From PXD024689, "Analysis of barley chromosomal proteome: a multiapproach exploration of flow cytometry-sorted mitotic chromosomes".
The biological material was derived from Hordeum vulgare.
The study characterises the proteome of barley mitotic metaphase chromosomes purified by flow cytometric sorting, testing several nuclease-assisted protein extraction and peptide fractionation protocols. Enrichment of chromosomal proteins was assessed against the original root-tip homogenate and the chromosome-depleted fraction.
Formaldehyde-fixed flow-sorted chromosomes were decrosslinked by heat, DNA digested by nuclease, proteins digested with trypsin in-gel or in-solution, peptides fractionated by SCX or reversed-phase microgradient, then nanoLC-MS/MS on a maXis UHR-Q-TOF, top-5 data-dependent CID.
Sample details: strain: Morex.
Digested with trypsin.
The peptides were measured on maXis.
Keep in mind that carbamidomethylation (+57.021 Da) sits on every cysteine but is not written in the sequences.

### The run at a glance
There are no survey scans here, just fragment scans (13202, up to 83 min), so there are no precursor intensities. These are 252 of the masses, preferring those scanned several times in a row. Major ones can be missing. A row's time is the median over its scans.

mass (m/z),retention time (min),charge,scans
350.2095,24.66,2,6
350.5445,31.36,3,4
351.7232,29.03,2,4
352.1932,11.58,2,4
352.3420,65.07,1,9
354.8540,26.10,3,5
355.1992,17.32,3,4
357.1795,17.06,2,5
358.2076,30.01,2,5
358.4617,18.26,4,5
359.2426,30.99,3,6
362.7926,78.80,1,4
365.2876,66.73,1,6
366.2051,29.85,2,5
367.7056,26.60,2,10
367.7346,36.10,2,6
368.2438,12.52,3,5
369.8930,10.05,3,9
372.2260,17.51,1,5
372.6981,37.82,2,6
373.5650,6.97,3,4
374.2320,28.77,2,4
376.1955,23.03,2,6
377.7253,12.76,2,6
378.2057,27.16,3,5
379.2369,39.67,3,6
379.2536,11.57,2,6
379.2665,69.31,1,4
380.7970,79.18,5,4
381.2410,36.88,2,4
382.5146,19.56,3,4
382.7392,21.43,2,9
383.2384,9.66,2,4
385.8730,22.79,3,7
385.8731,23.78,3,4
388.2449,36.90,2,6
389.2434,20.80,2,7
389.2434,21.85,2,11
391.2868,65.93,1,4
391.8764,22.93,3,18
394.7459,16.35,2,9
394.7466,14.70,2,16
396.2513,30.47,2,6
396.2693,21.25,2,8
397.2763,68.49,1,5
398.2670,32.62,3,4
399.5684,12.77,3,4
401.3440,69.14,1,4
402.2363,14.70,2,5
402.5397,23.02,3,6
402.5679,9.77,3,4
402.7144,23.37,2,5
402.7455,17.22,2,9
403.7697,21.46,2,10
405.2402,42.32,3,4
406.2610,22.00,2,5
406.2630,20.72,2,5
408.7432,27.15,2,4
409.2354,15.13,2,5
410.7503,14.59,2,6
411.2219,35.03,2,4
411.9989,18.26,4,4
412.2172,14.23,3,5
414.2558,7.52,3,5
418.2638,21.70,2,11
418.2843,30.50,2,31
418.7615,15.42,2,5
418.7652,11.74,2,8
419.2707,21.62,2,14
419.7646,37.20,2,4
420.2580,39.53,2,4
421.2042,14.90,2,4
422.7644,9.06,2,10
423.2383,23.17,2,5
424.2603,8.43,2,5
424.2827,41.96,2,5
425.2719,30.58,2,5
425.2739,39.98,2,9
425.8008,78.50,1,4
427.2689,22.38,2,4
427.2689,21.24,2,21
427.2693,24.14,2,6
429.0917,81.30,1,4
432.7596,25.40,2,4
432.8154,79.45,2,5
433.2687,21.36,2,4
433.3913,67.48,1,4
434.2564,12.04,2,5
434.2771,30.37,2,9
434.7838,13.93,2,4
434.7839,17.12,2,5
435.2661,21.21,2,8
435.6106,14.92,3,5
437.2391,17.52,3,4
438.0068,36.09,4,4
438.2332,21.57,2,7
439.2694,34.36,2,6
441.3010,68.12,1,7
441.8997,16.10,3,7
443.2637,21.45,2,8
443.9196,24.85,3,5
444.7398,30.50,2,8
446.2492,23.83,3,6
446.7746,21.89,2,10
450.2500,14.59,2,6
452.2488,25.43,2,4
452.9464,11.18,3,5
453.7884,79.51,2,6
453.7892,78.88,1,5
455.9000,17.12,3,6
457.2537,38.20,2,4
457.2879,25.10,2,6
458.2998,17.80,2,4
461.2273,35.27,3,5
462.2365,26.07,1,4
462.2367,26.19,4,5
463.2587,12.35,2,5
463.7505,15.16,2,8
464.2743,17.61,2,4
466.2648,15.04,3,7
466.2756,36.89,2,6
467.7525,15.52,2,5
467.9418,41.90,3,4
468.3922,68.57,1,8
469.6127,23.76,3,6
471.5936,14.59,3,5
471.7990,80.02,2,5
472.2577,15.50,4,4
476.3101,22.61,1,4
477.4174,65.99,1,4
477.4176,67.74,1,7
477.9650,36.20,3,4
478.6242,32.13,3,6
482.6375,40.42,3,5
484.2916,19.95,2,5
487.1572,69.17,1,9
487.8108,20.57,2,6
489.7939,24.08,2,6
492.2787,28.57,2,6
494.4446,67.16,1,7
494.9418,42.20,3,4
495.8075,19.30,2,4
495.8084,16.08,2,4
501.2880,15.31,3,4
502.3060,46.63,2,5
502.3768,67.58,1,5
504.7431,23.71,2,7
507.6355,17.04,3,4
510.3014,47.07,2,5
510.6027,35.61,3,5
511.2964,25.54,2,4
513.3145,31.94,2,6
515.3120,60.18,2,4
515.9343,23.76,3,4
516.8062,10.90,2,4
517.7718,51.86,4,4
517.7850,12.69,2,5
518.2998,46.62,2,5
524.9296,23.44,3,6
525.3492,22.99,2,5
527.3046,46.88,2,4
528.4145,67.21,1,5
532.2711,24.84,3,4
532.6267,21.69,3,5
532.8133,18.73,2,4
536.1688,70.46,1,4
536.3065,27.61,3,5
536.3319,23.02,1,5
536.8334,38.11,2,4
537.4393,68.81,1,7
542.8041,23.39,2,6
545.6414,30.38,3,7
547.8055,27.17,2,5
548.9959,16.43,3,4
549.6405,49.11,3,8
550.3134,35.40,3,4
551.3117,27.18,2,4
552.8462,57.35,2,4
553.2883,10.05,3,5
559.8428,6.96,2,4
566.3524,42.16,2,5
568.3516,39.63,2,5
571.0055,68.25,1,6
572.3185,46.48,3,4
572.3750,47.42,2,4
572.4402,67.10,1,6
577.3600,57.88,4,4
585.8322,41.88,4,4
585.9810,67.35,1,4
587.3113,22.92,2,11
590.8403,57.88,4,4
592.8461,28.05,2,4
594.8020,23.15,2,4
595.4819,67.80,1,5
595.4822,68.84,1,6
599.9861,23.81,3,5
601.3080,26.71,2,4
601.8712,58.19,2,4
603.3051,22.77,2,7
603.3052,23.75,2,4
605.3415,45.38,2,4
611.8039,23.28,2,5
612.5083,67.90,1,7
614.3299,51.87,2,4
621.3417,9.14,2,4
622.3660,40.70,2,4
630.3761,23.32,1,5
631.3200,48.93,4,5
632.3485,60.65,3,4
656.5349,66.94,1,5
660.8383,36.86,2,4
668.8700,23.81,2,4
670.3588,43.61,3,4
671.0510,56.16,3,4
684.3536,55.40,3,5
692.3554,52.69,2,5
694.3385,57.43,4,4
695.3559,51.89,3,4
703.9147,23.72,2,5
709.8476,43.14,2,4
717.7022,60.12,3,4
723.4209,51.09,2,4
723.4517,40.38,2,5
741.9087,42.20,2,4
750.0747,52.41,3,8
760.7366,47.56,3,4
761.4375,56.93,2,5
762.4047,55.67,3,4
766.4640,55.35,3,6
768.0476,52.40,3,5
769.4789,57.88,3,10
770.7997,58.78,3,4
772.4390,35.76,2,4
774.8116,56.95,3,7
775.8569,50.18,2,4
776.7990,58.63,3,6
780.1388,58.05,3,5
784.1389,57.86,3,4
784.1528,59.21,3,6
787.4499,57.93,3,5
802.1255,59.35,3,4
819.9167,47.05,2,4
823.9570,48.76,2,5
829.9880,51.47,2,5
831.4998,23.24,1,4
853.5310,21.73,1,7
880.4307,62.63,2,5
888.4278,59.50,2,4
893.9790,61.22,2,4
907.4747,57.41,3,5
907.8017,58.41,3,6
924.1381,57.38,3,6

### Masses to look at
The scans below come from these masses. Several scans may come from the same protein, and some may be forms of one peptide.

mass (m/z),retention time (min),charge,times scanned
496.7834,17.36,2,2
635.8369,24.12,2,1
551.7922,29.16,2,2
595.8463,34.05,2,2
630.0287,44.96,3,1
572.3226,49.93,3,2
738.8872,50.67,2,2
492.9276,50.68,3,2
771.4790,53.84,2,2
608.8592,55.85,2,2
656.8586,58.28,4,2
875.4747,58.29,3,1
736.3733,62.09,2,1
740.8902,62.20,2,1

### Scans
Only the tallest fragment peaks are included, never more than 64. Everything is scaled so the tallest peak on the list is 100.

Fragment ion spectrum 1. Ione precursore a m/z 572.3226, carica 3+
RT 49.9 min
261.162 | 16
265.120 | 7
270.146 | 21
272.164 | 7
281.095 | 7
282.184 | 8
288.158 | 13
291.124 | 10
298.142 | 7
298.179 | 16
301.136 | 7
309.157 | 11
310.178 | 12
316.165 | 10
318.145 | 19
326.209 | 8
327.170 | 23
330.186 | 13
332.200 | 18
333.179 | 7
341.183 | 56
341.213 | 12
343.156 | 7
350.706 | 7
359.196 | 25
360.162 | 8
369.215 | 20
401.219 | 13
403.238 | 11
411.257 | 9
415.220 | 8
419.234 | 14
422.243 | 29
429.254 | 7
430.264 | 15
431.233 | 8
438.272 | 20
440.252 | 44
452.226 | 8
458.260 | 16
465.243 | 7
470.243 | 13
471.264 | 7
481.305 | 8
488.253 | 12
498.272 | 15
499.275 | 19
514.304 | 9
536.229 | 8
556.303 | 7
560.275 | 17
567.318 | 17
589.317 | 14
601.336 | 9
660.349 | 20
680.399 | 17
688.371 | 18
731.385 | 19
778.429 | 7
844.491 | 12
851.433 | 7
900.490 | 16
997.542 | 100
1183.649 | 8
Matches:
1. FLASISVPGYIEKYK - very high, 99%
Protein: Lysine--tRNA ligase (LOC123452731, A0A8I6YKZ9)
Matched peaks: 261.162 b2, 270.146 int(SIS-H2O), 272.164 int(LAS), 288.158 int(SIS), 310.178 y2, 318.145 int(PGY), 332.200 b3, 341.183 int(SVPG), 359.196 int(ASIS), 401.219 b4-H2O, 419.234 b4, 431.233 int(PGYI), 438.272 y3, 499.275 y8²⁺, 514.304 b5-H2O, 560.275 int(PGYIE), 567.318 y4, 601.336 b6-H2O, 680.399 y5, 688.371 int(PGYIEK), 900.490 y7, 997.542 y8, 1183.649 y10

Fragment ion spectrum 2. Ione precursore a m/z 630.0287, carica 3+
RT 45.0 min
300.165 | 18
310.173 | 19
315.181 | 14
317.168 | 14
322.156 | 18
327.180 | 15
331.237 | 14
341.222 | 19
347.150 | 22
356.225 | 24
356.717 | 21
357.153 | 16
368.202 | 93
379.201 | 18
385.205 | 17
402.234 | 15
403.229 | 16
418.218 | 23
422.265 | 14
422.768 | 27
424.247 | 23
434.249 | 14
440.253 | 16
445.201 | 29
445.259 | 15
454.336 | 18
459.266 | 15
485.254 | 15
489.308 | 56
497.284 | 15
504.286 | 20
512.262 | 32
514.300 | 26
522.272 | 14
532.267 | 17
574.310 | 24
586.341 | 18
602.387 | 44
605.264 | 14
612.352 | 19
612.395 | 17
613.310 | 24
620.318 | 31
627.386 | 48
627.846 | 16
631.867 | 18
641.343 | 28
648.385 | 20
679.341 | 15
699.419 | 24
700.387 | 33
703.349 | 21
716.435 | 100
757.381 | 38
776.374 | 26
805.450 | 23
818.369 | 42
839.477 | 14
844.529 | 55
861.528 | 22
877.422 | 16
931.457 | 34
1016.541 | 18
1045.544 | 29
Matches:
1. GVGMTKEDLIKNLGTIAK - very high, 99%
Protein: Endoplasmin homolog (P36183)
Matched peaks: 331.237 y3, 422.768 y8²⁺, 489.308 y5, 574.310 b6, 602.387 y6, 700.387 b13²⁺, 703.349 b7, 716.435 y7, 818.369 b8, 844.529 y8, 931.457 b9

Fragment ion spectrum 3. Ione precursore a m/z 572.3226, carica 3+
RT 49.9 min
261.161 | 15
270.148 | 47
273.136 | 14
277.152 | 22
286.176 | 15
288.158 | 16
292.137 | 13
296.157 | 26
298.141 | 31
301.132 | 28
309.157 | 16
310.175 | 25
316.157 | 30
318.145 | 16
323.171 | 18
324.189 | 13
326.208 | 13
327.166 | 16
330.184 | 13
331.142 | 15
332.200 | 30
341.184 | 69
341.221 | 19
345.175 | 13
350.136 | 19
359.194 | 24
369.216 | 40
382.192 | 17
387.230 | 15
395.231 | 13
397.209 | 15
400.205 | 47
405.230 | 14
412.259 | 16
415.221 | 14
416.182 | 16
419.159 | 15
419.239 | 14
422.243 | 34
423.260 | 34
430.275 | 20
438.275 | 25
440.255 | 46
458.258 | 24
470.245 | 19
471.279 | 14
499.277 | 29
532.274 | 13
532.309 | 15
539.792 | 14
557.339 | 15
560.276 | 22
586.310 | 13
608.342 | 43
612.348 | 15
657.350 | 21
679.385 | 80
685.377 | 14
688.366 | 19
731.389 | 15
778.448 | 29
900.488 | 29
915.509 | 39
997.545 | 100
The same precursor as scan 1 and at about the same time. Shared peaks include that scan's b2, b3, b4, y2, y3, y7, y8 and y8²⁺.
Matches:
1. FLASISVPGYIEKYK - very high, 99%
Protein: Lysine--tRNA ligase (LOC123452731, A0A8I6YKZ9)
Matched peaks: 261.161 b2, 270.148 int(SIS-H2O), 288.158 int(SIS), 310.175 y2, 332.200 b3, 341.184 int(SVPG), 359.194 int(ASIS), 387.230 int(SISV), 419.239 b4, 422.243 y6²⁺, 438.275 y3, 499.277 y8²⁺, 532.309 b5, 560.276 int(PGYIE), 900.488 y7, 997.545 y8
Probably co-isolated: GYESVVYHVAGQYLK, 3+, precursor 571.63. Ions: 350.136 b3, 608.342 y5, 679.385 y6, 778.448 y7, 915.509 y8

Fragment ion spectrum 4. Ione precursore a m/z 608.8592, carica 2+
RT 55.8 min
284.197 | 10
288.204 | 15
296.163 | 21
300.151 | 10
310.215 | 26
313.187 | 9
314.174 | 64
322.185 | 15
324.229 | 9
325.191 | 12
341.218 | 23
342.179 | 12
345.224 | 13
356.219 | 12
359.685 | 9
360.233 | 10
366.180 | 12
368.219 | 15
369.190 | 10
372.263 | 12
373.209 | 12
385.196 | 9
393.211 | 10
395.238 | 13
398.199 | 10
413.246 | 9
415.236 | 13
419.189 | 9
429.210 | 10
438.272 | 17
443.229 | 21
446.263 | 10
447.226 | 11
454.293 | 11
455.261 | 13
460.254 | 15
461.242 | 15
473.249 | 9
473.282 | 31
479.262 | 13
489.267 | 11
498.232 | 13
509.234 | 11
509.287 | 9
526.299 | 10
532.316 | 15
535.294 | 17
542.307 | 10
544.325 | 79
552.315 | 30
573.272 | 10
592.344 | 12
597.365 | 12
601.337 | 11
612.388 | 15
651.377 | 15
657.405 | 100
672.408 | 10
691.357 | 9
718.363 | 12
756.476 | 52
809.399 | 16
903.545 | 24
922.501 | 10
Matches:
1. EALFVLAQLGR - very high, 99%
Protein: Predicted protein (F2CS35)
Matched peaks: 284.197 int(VLA), 296.163 b3-H2O, 313.187 int(LAQ), 314.174 b3, 345.224 y3, 443.229 b4-H2O, 461.242 b4, 473.282 y4, 542.307 b5-H2O, 544.325 y5, 657.405 y6, 756.476 y7, 903.545 y8

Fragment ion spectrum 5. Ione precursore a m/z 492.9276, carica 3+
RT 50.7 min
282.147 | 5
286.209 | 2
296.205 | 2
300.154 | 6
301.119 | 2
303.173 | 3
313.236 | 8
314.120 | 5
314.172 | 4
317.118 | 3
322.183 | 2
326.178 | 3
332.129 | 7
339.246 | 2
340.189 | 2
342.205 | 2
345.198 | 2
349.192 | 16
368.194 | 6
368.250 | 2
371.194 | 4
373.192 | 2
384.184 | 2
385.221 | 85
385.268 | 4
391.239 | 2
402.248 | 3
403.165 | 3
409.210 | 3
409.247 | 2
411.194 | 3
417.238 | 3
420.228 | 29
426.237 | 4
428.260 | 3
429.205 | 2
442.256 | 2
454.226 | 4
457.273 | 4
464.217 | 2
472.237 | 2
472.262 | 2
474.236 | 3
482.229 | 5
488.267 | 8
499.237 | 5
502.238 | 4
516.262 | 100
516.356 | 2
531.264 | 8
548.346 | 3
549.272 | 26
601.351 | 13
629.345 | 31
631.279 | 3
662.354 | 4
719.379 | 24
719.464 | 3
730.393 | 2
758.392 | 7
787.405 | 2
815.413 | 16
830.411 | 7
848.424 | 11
Matches:
1. RIDMIEGLEAMAK - very high, 99%
Protein: Lysine--tRNA ligase (LOC123452731, A0A8I6YKZ9)
Matched peaks: 282.147 int(IEG-H2O), 300.154 int(IEG), 314.120 int(EAM-H2O), 314.172 int(LEA), 332.129 int(EAM), 349.192 y3, 368.194 b3-NH3, 371.194 int(GLEA), 385.221 b3, 403.165 int(EAMA), 420.228 y4, 488.267 a4, 499.237 b4-NH3, 516.262 b4, 531.264 y5-H2O, 549.272 y5, 601.351 a5, 629.345 b5, 662.354 y6, 719.379 y7, 730.393 a6, 758.392 b6, 815.413 b7, 830.411 y8-H2O, 848.424 y8

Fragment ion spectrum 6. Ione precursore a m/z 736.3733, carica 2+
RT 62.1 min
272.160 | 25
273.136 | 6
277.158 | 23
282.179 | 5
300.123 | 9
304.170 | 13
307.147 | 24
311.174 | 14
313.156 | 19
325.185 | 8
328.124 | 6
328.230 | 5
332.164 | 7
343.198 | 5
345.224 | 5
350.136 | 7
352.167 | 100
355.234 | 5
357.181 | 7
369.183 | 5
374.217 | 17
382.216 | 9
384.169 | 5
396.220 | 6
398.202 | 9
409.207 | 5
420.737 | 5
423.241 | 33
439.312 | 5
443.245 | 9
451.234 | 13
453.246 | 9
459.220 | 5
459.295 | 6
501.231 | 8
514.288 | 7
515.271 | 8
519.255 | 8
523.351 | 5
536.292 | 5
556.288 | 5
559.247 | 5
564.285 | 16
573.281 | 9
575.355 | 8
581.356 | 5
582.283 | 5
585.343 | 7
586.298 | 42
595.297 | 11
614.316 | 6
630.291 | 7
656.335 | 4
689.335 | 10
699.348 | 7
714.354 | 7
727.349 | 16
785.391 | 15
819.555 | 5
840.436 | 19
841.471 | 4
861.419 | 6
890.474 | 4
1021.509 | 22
Matches: not identified

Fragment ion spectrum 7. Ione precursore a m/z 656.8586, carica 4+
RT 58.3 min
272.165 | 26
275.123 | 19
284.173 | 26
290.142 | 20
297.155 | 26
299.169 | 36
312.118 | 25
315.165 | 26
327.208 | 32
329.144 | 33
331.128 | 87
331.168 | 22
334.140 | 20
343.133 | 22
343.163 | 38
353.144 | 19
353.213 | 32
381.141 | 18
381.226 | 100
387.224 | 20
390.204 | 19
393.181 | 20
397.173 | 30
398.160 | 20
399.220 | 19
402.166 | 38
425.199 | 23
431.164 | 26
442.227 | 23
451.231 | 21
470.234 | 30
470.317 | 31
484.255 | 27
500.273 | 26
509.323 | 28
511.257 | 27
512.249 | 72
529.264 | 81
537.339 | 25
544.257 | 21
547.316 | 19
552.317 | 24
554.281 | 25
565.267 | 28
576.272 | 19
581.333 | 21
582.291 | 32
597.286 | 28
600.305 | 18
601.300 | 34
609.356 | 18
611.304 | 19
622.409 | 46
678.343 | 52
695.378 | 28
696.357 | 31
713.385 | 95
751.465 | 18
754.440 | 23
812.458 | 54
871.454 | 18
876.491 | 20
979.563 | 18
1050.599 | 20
Matches:
1. ALSVDNLVSENALTFADLEIKPHK - high, 90%
Protein: Predicted protein (LOC123401508, F2CUT7)
Matched peaks: 272.165 b3, 284.173 y2, 327.208 int(NLV), 331.128 int(SEN), 334.140 int(FAD), 343.163 int(DNL), 381.226 y3, 402.166 int(SENA), 509.323 y4, 582.291 b6-H2O, 600.305 b6, 622.409 y5, 695.378 b7-H2O, 696.357 b7-NH3, 713.385 b7, 812.458 b8, 979.563 y8, 1050.599 y9

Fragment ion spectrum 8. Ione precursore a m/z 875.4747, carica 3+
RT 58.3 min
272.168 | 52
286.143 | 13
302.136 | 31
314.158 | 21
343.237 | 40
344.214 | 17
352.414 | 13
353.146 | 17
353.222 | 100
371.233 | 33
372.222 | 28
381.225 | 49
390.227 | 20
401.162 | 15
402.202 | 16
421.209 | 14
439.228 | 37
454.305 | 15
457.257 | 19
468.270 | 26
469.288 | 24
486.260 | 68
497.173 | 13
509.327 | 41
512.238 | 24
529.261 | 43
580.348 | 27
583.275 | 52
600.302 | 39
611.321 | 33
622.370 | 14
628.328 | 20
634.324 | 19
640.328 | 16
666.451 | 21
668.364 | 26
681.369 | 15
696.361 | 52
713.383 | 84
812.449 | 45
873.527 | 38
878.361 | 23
The same neutral mass as scan 7, at another charge and at about the same time. The peaks in common include that scan's b6, b7, b8, y3 and y4.
Matches:
1. ALSVDNLVSENALTFADLEIKPHK - high, 90%
Protein: Predicted protein (LOC123401508, F2CUT7)
Matched peaks: 302.136 int(SVD), 343.237 a4, 353.222 b4-H2O, 371.233 b4, 381.225 y3, 486.260 b5, 509.327 y4, 583.275 b6-NH3, 600.302 b6, 696.361 b7-NH3, 713.383 b7, 812.449 b8

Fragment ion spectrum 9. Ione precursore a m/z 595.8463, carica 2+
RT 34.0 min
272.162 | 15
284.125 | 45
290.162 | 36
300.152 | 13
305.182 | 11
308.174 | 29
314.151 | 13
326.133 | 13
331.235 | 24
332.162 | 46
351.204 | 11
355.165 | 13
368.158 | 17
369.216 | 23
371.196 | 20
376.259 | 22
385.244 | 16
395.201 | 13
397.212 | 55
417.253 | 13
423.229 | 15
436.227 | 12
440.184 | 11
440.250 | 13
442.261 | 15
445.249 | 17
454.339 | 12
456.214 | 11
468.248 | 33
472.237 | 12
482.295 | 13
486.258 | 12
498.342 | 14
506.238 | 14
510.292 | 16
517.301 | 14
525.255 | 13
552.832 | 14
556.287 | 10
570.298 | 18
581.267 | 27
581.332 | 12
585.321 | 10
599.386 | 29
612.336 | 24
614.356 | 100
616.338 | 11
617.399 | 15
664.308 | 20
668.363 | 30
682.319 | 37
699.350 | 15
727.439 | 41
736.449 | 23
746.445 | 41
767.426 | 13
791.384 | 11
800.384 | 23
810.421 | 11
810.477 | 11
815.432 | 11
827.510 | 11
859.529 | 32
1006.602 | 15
Matches:
1. SPFLEQLTKK - very high, 99%
Protein: Endoplasmin homolog (P36183)
Matched peaks: 314.151 b3-H2O, 332.162 b3, 376.259 y3, 417.253 a4, 445.249 b4, 556.287 b5-H2O, 599.386 y5-H2O, 617.399 y5, 746.445 y6, 815.432 b7, 859.529 y7, 1006.602 y8

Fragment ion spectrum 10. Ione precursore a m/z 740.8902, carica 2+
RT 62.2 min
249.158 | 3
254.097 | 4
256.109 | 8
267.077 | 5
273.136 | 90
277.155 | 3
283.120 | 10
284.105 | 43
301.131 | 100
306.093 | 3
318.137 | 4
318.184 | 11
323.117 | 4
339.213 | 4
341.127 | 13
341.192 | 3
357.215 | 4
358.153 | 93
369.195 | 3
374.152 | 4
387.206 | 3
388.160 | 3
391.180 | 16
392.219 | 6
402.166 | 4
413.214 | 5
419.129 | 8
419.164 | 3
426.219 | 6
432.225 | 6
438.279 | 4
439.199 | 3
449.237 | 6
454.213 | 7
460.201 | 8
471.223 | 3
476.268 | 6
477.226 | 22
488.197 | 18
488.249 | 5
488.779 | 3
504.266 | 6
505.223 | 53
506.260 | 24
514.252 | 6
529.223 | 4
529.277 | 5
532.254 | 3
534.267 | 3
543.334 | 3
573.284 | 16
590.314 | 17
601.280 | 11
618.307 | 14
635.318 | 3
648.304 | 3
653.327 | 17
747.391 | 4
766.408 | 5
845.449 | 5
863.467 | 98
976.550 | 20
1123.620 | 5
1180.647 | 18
Matches:
1. NWGFLPLFGGGSTK - very high, 99%
Protein: Predicted protein (LOC123401508, F2CUT7)
Matched peaks: 273.136 a2, 283.120 b2-H2O, 284.105 b2-NH3, 301.131 b2, 318.184 int(GFL), 341.127 b3-NH3, 358.153 b3, 391.180 int(WGF), 392.219 y4, 449.237 y5, 477.226 a4, 488.197 b4-NH3, 488.249 y6-H2O, 488.779 y10²⁺, 504.266 int(WGFL), 505.223 b4, 506.260 y6, 529.277 int(PLFGGG), 590.314 a5, 601.280 b5-NH3, 618.307 b5, 635.318 y7-H2O, 653.327 y7, 766.408 y8, 845.449 y9-H2O, 863.467 y9, 976.550 y10, 1123.620 y11, 1180.647 y12

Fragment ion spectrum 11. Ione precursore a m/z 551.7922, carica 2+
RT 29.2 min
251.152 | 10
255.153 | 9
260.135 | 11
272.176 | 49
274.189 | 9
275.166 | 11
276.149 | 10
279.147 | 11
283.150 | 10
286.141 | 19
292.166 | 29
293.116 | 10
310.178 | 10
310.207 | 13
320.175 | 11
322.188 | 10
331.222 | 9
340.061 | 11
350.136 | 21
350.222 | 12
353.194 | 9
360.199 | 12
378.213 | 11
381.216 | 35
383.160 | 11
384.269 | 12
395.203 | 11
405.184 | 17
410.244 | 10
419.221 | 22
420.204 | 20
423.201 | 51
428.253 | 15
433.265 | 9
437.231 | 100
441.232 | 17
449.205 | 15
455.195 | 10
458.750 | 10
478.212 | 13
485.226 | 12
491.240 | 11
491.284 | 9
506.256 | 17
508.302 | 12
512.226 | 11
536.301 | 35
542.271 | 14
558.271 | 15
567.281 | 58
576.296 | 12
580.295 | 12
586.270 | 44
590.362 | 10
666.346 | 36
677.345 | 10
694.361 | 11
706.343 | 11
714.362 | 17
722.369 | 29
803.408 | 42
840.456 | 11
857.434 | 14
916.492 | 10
Matches:
1. WLHVGEYKA - very high, 99%
Protein: procollagen-proline 4-dioxygenase (F2E3B9)
Matched peaks: 272.176 a2, 286.141 int(VGE), 350.136 int(GEY), 350.222 int(LHV), 381.216 y3, 419.221 b3-H2O, 423.201 int(HVGE), 437.231 b3, 449.205 int(VGEY), 458.750 y8²⁺, 508.302 a4, 536.301 b4, 567.281 y5, 666.346 y6, 722.369 b6, 803.408 y7, 916.492 y8

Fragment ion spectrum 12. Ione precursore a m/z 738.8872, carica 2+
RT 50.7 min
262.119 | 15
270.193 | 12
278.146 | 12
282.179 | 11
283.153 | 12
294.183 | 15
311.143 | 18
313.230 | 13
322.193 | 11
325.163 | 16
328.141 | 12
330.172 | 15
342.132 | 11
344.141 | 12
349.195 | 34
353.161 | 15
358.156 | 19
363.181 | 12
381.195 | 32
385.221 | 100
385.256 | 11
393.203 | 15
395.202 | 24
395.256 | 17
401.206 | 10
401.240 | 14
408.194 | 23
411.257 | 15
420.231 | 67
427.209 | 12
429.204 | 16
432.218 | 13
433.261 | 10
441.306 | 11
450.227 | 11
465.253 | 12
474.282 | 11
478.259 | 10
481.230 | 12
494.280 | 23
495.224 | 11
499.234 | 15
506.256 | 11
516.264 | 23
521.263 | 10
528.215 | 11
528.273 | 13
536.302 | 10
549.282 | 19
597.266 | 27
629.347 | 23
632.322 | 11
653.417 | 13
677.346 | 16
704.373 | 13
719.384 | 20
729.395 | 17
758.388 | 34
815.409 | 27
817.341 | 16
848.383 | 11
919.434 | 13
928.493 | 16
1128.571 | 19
The same neutral mass as scan 5, at another charge and at about the same time. Recurring here: that scan's b3, b4, b5, b6, b7, y3, y4 and y7.
Matches:
1. RIDMIEGLEAMAK - very high, 99%
Protein: Lysine--tRNA ligase (LOC123452731, A0A8I6YKZ9)
Matched peaks: 270.193 b2, 349.195 y3, 385.221 b3, 420.231 y4, 499.234 b4-NH3, 516.264 b4, 629.347 b5, 719.384 y7, 758.388 b6, 815.409 b7, 928.493 b8, 1128.571 b10

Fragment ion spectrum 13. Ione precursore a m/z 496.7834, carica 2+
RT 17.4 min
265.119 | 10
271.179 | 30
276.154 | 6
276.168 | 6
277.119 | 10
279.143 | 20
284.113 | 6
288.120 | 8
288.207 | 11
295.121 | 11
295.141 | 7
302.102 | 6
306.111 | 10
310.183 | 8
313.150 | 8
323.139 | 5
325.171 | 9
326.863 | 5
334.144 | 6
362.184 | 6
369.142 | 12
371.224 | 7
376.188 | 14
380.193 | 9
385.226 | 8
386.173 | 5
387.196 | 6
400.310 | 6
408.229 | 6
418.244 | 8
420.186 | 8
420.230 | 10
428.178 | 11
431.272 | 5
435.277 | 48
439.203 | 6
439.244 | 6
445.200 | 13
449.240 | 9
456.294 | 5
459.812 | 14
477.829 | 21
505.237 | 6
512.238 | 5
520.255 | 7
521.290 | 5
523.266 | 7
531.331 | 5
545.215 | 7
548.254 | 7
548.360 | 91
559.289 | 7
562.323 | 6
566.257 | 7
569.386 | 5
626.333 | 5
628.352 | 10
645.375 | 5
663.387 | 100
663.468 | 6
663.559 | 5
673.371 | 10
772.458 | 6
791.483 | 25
Matches:
1. SNKDIFLR - very high, 99%
Protein: Endoplasmin homolog (P36183)
Matched peaks: 271.179 y2-NH3, 288.207 y2, 313.150 b3-NH3, 376.188 int(DIF), 418.244 y3-NH3, 428.178 b4-NH3, 435.277 y3, 445.200 b4, 531.331 y4-NH3, 548.360 y4, 645.375 y5-H2O, 663.387 y5, 791.483 y6

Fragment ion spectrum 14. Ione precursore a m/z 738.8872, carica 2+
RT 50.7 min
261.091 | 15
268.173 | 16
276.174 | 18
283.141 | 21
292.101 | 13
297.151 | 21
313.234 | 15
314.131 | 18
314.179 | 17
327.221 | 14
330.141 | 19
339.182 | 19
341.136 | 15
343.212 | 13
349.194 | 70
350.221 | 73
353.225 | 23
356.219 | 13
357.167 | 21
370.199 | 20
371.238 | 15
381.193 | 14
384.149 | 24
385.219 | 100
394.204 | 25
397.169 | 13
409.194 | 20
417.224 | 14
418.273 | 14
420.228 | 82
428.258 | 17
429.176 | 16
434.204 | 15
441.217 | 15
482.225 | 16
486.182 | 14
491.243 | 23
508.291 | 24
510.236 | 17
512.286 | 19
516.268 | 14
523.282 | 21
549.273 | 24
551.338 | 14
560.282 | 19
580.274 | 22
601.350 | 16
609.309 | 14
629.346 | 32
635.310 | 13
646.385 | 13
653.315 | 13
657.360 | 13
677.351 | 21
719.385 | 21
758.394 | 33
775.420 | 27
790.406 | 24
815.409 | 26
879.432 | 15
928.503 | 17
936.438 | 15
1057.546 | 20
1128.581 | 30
The same precursor as scan 12 and at about the same time. Recurring here: scan 12's b5, b6, b7, b8, b10, y3, y4 and y7.
Matches:
1. RIDMIEGLEAMAK - very high, 99%
Protein: Lysine--tRNA ligase (LOC123452731, A0A8I6YKZ9)
Matched peaks: 349.194 y3, 385.219 b3, 420.228 y4, 516.268 b4, 549.273 y5, 601.350 a5, 629.346 b5, 719.385 y7, 758.394 b6, 815.409 b7, 928.503 b8, 1057.546 b9, 1128.581 b10

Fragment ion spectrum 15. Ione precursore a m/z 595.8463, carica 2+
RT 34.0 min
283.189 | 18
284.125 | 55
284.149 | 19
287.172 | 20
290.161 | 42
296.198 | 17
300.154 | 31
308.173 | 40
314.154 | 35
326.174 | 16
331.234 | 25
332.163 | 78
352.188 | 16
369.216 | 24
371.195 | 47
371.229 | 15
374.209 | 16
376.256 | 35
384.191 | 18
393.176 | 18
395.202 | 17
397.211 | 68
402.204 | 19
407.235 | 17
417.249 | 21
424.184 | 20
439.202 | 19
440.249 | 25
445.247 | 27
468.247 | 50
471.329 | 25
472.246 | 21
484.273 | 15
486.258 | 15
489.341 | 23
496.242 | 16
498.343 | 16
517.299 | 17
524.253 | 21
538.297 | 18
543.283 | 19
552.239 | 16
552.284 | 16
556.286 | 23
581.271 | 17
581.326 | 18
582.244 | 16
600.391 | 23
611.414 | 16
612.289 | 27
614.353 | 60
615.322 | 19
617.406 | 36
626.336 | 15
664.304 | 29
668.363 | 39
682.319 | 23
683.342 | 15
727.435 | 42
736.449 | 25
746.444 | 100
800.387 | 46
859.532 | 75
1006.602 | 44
Same precursor as scan 9 and at about the same time. Recurring here: scan 9's b3, b4, y3, y5, y6, y7 and y8.
Matches:
1. SPFLEQLTKK - very high, 99%
Protein: Endoplasmin homolog (P36183)
Matched peaks: 314.154 b3-H2O, 332.163 b3, 371.195 int(LEQ), 376.256 y3, 445.247 b4, 471.329 y4-H2O, 472.246 int(EQLT), 489.341 y4, 556.286 b5-H2O, 615.322 int(PFLEQ), 617.406 y5, 746.444 y6, 859.532 y7, 1006.602 y8

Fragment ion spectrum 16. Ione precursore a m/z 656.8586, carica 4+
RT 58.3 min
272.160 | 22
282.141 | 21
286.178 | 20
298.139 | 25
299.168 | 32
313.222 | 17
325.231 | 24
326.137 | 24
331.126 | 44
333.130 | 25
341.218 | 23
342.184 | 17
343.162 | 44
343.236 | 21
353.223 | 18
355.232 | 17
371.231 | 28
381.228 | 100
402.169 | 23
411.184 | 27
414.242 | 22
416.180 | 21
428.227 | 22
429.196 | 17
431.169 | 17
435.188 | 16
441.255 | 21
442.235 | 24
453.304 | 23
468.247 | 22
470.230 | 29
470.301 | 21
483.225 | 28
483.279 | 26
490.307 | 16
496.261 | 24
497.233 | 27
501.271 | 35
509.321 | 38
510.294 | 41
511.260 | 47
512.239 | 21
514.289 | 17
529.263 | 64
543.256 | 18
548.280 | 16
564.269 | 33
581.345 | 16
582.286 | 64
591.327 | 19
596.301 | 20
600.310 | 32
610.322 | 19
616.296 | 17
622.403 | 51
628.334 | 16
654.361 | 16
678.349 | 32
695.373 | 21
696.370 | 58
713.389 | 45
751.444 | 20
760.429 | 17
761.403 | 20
The same precursor as scan 7 and at about the same time. The peaks in common include scan 7's b3, b6, b7, y3, y4 and y5.
Matches:
1. ALSVDNLVSENALTFADLEIKPHK - high, 90%
Protein: Predicted protein (LOC123401508, F2CUT7)
Matched peaks: 272.160 b3, 286.178 int(ALT), 331.126 int(SEN), 343.162 int(DNL), 343.236 a4, 353.223 b4-H2O, 371.231 b4, 381.228 y3, 416.180 int(SVDN), 435.188 int(TFAD), 468.247 b5-H2O, 509.321 y4, 582.286 b6-H2O, 600.310 b6, 622.403 y5, 695.373 b7-H2O, 696.370 b7-NH3, 713.389 b7, 751.444 y6

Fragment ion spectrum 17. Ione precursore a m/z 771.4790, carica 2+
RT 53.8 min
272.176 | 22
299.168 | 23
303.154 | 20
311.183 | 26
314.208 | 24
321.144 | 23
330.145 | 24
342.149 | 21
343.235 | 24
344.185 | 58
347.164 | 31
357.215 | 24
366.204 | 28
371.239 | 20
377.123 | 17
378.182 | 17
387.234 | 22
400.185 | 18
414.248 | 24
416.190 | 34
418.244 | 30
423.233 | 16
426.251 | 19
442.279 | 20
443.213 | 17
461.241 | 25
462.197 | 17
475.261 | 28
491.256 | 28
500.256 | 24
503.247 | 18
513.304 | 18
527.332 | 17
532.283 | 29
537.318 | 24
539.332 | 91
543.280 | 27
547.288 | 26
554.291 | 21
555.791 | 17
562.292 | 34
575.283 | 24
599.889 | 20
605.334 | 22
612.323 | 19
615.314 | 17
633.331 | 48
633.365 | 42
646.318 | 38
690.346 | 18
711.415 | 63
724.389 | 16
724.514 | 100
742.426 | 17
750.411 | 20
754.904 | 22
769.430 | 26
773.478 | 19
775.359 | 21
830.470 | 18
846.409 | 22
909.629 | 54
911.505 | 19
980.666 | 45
Matches:
1. TLEFAAGKPLLLLR - high, 90%
Protein: N-acyl-aliphatic-L-amino acid amidohydrolase (LOC123408699, F2DA79)
Matched peaks: 344.185 b3, 461.241 int(LEFA), 491.256 b4, 562.292 b5, 599.889 y11²⁺, 605.334 a6, 615.314 b6-H2O, 633.331 b6, 690.346 b7, 724.514 y6, 909.629 y8, 980.666 y9

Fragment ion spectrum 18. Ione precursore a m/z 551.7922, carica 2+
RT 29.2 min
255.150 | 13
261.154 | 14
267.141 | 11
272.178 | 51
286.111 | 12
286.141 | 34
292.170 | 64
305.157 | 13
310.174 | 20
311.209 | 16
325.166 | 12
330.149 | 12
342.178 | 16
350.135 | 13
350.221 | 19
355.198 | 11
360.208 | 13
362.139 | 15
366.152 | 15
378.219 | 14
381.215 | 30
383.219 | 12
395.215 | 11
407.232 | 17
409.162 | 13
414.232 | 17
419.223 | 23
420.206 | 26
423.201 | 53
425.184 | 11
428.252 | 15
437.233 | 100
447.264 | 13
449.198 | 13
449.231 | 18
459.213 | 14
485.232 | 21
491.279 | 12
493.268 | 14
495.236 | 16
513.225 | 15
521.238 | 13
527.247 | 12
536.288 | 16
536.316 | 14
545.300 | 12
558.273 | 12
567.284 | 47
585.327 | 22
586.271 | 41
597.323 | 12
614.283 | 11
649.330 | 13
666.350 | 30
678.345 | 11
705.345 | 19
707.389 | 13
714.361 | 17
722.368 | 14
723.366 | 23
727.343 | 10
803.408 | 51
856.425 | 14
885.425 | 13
The same precursor as scan 11 and at about the same time. Shared peaks include that scan's b3, b6, y3, y5, y6 and y7.
Matches:
1. WLHVGEYKA - very high, 99%
Protein: procollagen-proline 4-dioxygenase (F2E3B9)
Matched peaks: 272.178 a2, 286.141 int(VGE), 325.166 y6-NH3²⁺, 350.135 int(GEY), 350.221 int(LHV), 381.215 y3, 419.223 b3-H2O, 423.201 int(HVGE), 437.233 b3, 567.284 y5, 649.330 y6-NH3, 666.350 y6, 722.368 b6, 803.408 y7, 885.425 b7

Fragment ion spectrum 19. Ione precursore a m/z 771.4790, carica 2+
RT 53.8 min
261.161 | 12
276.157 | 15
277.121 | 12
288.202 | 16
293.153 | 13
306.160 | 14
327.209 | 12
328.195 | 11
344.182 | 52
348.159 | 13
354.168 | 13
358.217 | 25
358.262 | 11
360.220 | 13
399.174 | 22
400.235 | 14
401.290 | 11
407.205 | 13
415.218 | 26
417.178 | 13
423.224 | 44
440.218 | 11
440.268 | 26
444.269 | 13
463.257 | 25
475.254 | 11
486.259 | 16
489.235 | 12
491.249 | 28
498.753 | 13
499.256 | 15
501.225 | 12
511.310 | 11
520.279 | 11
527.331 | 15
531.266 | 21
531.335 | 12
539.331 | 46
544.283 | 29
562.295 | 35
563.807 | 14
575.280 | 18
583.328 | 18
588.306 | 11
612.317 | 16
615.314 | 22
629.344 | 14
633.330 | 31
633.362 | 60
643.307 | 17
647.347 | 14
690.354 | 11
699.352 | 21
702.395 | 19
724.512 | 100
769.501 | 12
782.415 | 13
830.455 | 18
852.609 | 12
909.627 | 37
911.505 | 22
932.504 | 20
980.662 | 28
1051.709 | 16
The same precursor as scan 17 and at about the same time. Recurring here: that scan's b3, b4, b5, b6, b7, y6, y8 and y9.
Matches:
1. TLEFAAGKPLLLLR - very high, 99%
Protein: N-acyl-aliphatic-L-amino acid amidohydrolase (LOC123408699, F2DA79)
Matched peaks: 288.202 y2, 344.182 b3, 348.159 int(EFA), 401.290 y3, 463.257 a4, 491.249 b4, 544.283 b5-H2O, 562.295 b5, 615.314 b6-H2O, 633.330 b6, 690.354 b7, 724.512 y6, 852.609 y7, 909.627 y8, 980.662 y9, 1051.709 y10

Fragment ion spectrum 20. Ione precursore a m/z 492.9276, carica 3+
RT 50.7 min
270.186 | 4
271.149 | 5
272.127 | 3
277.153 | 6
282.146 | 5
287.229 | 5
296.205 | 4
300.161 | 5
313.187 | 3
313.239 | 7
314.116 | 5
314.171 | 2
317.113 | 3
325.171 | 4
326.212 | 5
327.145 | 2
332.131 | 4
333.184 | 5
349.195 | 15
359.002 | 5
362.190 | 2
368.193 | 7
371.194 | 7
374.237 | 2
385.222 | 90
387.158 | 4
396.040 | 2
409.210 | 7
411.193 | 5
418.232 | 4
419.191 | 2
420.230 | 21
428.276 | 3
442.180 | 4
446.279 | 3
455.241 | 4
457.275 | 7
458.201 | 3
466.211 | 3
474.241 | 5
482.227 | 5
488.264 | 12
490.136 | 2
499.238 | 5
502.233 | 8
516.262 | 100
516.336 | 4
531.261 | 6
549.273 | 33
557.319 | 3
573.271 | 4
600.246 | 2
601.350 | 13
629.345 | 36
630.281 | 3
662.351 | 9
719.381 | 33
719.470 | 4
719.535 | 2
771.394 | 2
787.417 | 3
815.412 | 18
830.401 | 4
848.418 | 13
Same precursor as scan 5 and at about the same time. Recurring here: that scan's b5, b7, y3, y4, y5, y6, y7 and y8.
Matches:
1. RIDMIEGLEAMAK - very high, 99%
Protein: Lysine--tRNA ligase (LOC123452731, A0A8I6YKZ9)
Matched peaks: 314.171 int(LEA), 332.131 int(EAM), 349.195 y3, 368.193 b3-NH3, 371.194 int(GLEA), 385.222 b3, 420.230 y4, 488.264 a4, 499.238 b4-NH3, 516.262 b4, 531.261 y5-H2O, 549.273 y5, 601.350 a5, 629.345 b5, 662.351 y6, 719.381 y7, 787.417 a7, 815.412 b7, 830.401 y8-H2O, 848.418 y8

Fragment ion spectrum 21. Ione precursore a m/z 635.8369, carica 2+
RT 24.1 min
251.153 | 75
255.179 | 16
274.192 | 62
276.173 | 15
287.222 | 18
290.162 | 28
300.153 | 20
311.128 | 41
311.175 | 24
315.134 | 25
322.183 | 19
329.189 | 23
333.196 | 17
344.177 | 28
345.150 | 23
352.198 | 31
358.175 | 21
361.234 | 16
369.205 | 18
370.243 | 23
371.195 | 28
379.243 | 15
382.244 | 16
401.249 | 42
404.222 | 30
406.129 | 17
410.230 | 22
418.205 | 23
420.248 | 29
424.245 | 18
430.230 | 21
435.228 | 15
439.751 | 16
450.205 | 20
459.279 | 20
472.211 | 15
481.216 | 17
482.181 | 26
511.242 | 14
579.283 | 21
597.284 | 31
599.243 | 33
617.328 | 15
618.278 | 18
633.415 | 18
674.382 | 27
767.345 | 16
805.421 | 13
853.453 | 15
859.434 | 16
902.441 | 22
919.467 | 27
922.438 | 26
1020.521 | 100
Matches:
1. HLTNMTGLEVR - very high, 99%
Protein: TOG domain-containing protein (LOC123447573, A0A8I7BBK6)
Matched peaks: 251.153 b2, 274.192 y2, 352.198 b3, 597.284 b5, 674.382 y6, 805.421 y7, 902.441 y8-NH3, 919.467 y8, 1020.521 y9

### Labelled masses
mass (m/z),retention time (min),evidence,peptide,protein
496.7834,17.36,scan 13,SNKDIFLR,Endoplasmin homolog (P36183)
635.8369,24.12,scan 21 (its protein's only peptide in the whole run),HLTNMTGLEVR,TOG domain-containing protein (A0A8I7BBK6) (rests on one peptide)
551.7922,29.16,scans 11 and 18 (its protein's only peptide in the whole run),WLHVGEYKA,procollagen-proline 4-dioxygenase (F2E3B9) (rests on one peptide)
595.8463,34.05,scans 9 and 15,SPFLEQLTKK,Endoplasmin homolog (P36183)
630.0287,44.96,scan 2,GVGMTKEDLIKNLGTIAK,Endoplasmin homolog (P36183)
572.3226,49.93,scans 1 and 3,FLASISVPGYIEKYK,Lysine--tRNA ligase (A0A8I6YKZ9)
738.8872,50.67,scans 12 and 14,RIDMIEGLEAMAK,Lysine--tRNA ligase (A0A8I6YKZ9)
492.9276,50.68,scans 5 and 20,RIDMIEGLEAMAK,Lysine--tRNA ligase (A0A8I6YKZ9)
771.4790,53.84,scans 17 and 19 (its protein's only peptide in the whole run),TLEFAAGKPLLLLR,N-acyl-aliphatic-L-amino acid amidohydrolase (F2DA79) (rests on one peptide)
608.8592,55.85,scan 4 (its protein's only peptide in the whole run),EALFVLAQLGR,Predicted protein (F2CS35) (rests on one peptide)
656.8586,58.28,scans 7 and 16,ALSVDNLVSENALTFADLEIKPHK,Predicted protein (F2CUT7)
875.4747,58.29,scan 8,ALSVDNLVSENALTFADLEIKPHK,Predicted protein (F2CUT7)
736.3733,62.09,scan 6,unknown,-
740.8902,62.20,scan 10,NWGFLPLFGGGSTK,Predicted protein (F2CUT7)

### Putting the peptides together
- Scans 1, 3, 5, 12, 14 and 20: 2 peptides of Lysine--tRNA ligase (LOC123452731, A0A8I6YKZ9). These scans cover residues 109-123 and 424-436 of its 606 residues.
- Scans 2, 9, 13 and 15: 3 peptides of Endoplasmin homolog (P36183). These scans cover residues 99-106, 157-174 and 579-588 of its 809 residues.
- Scans 7, 8, 10 and 16: 2 peptides of Predicted protein (LOC123401508, F2CUT7). These scans cover residues 247-260 and 354-377 of its 413 residues.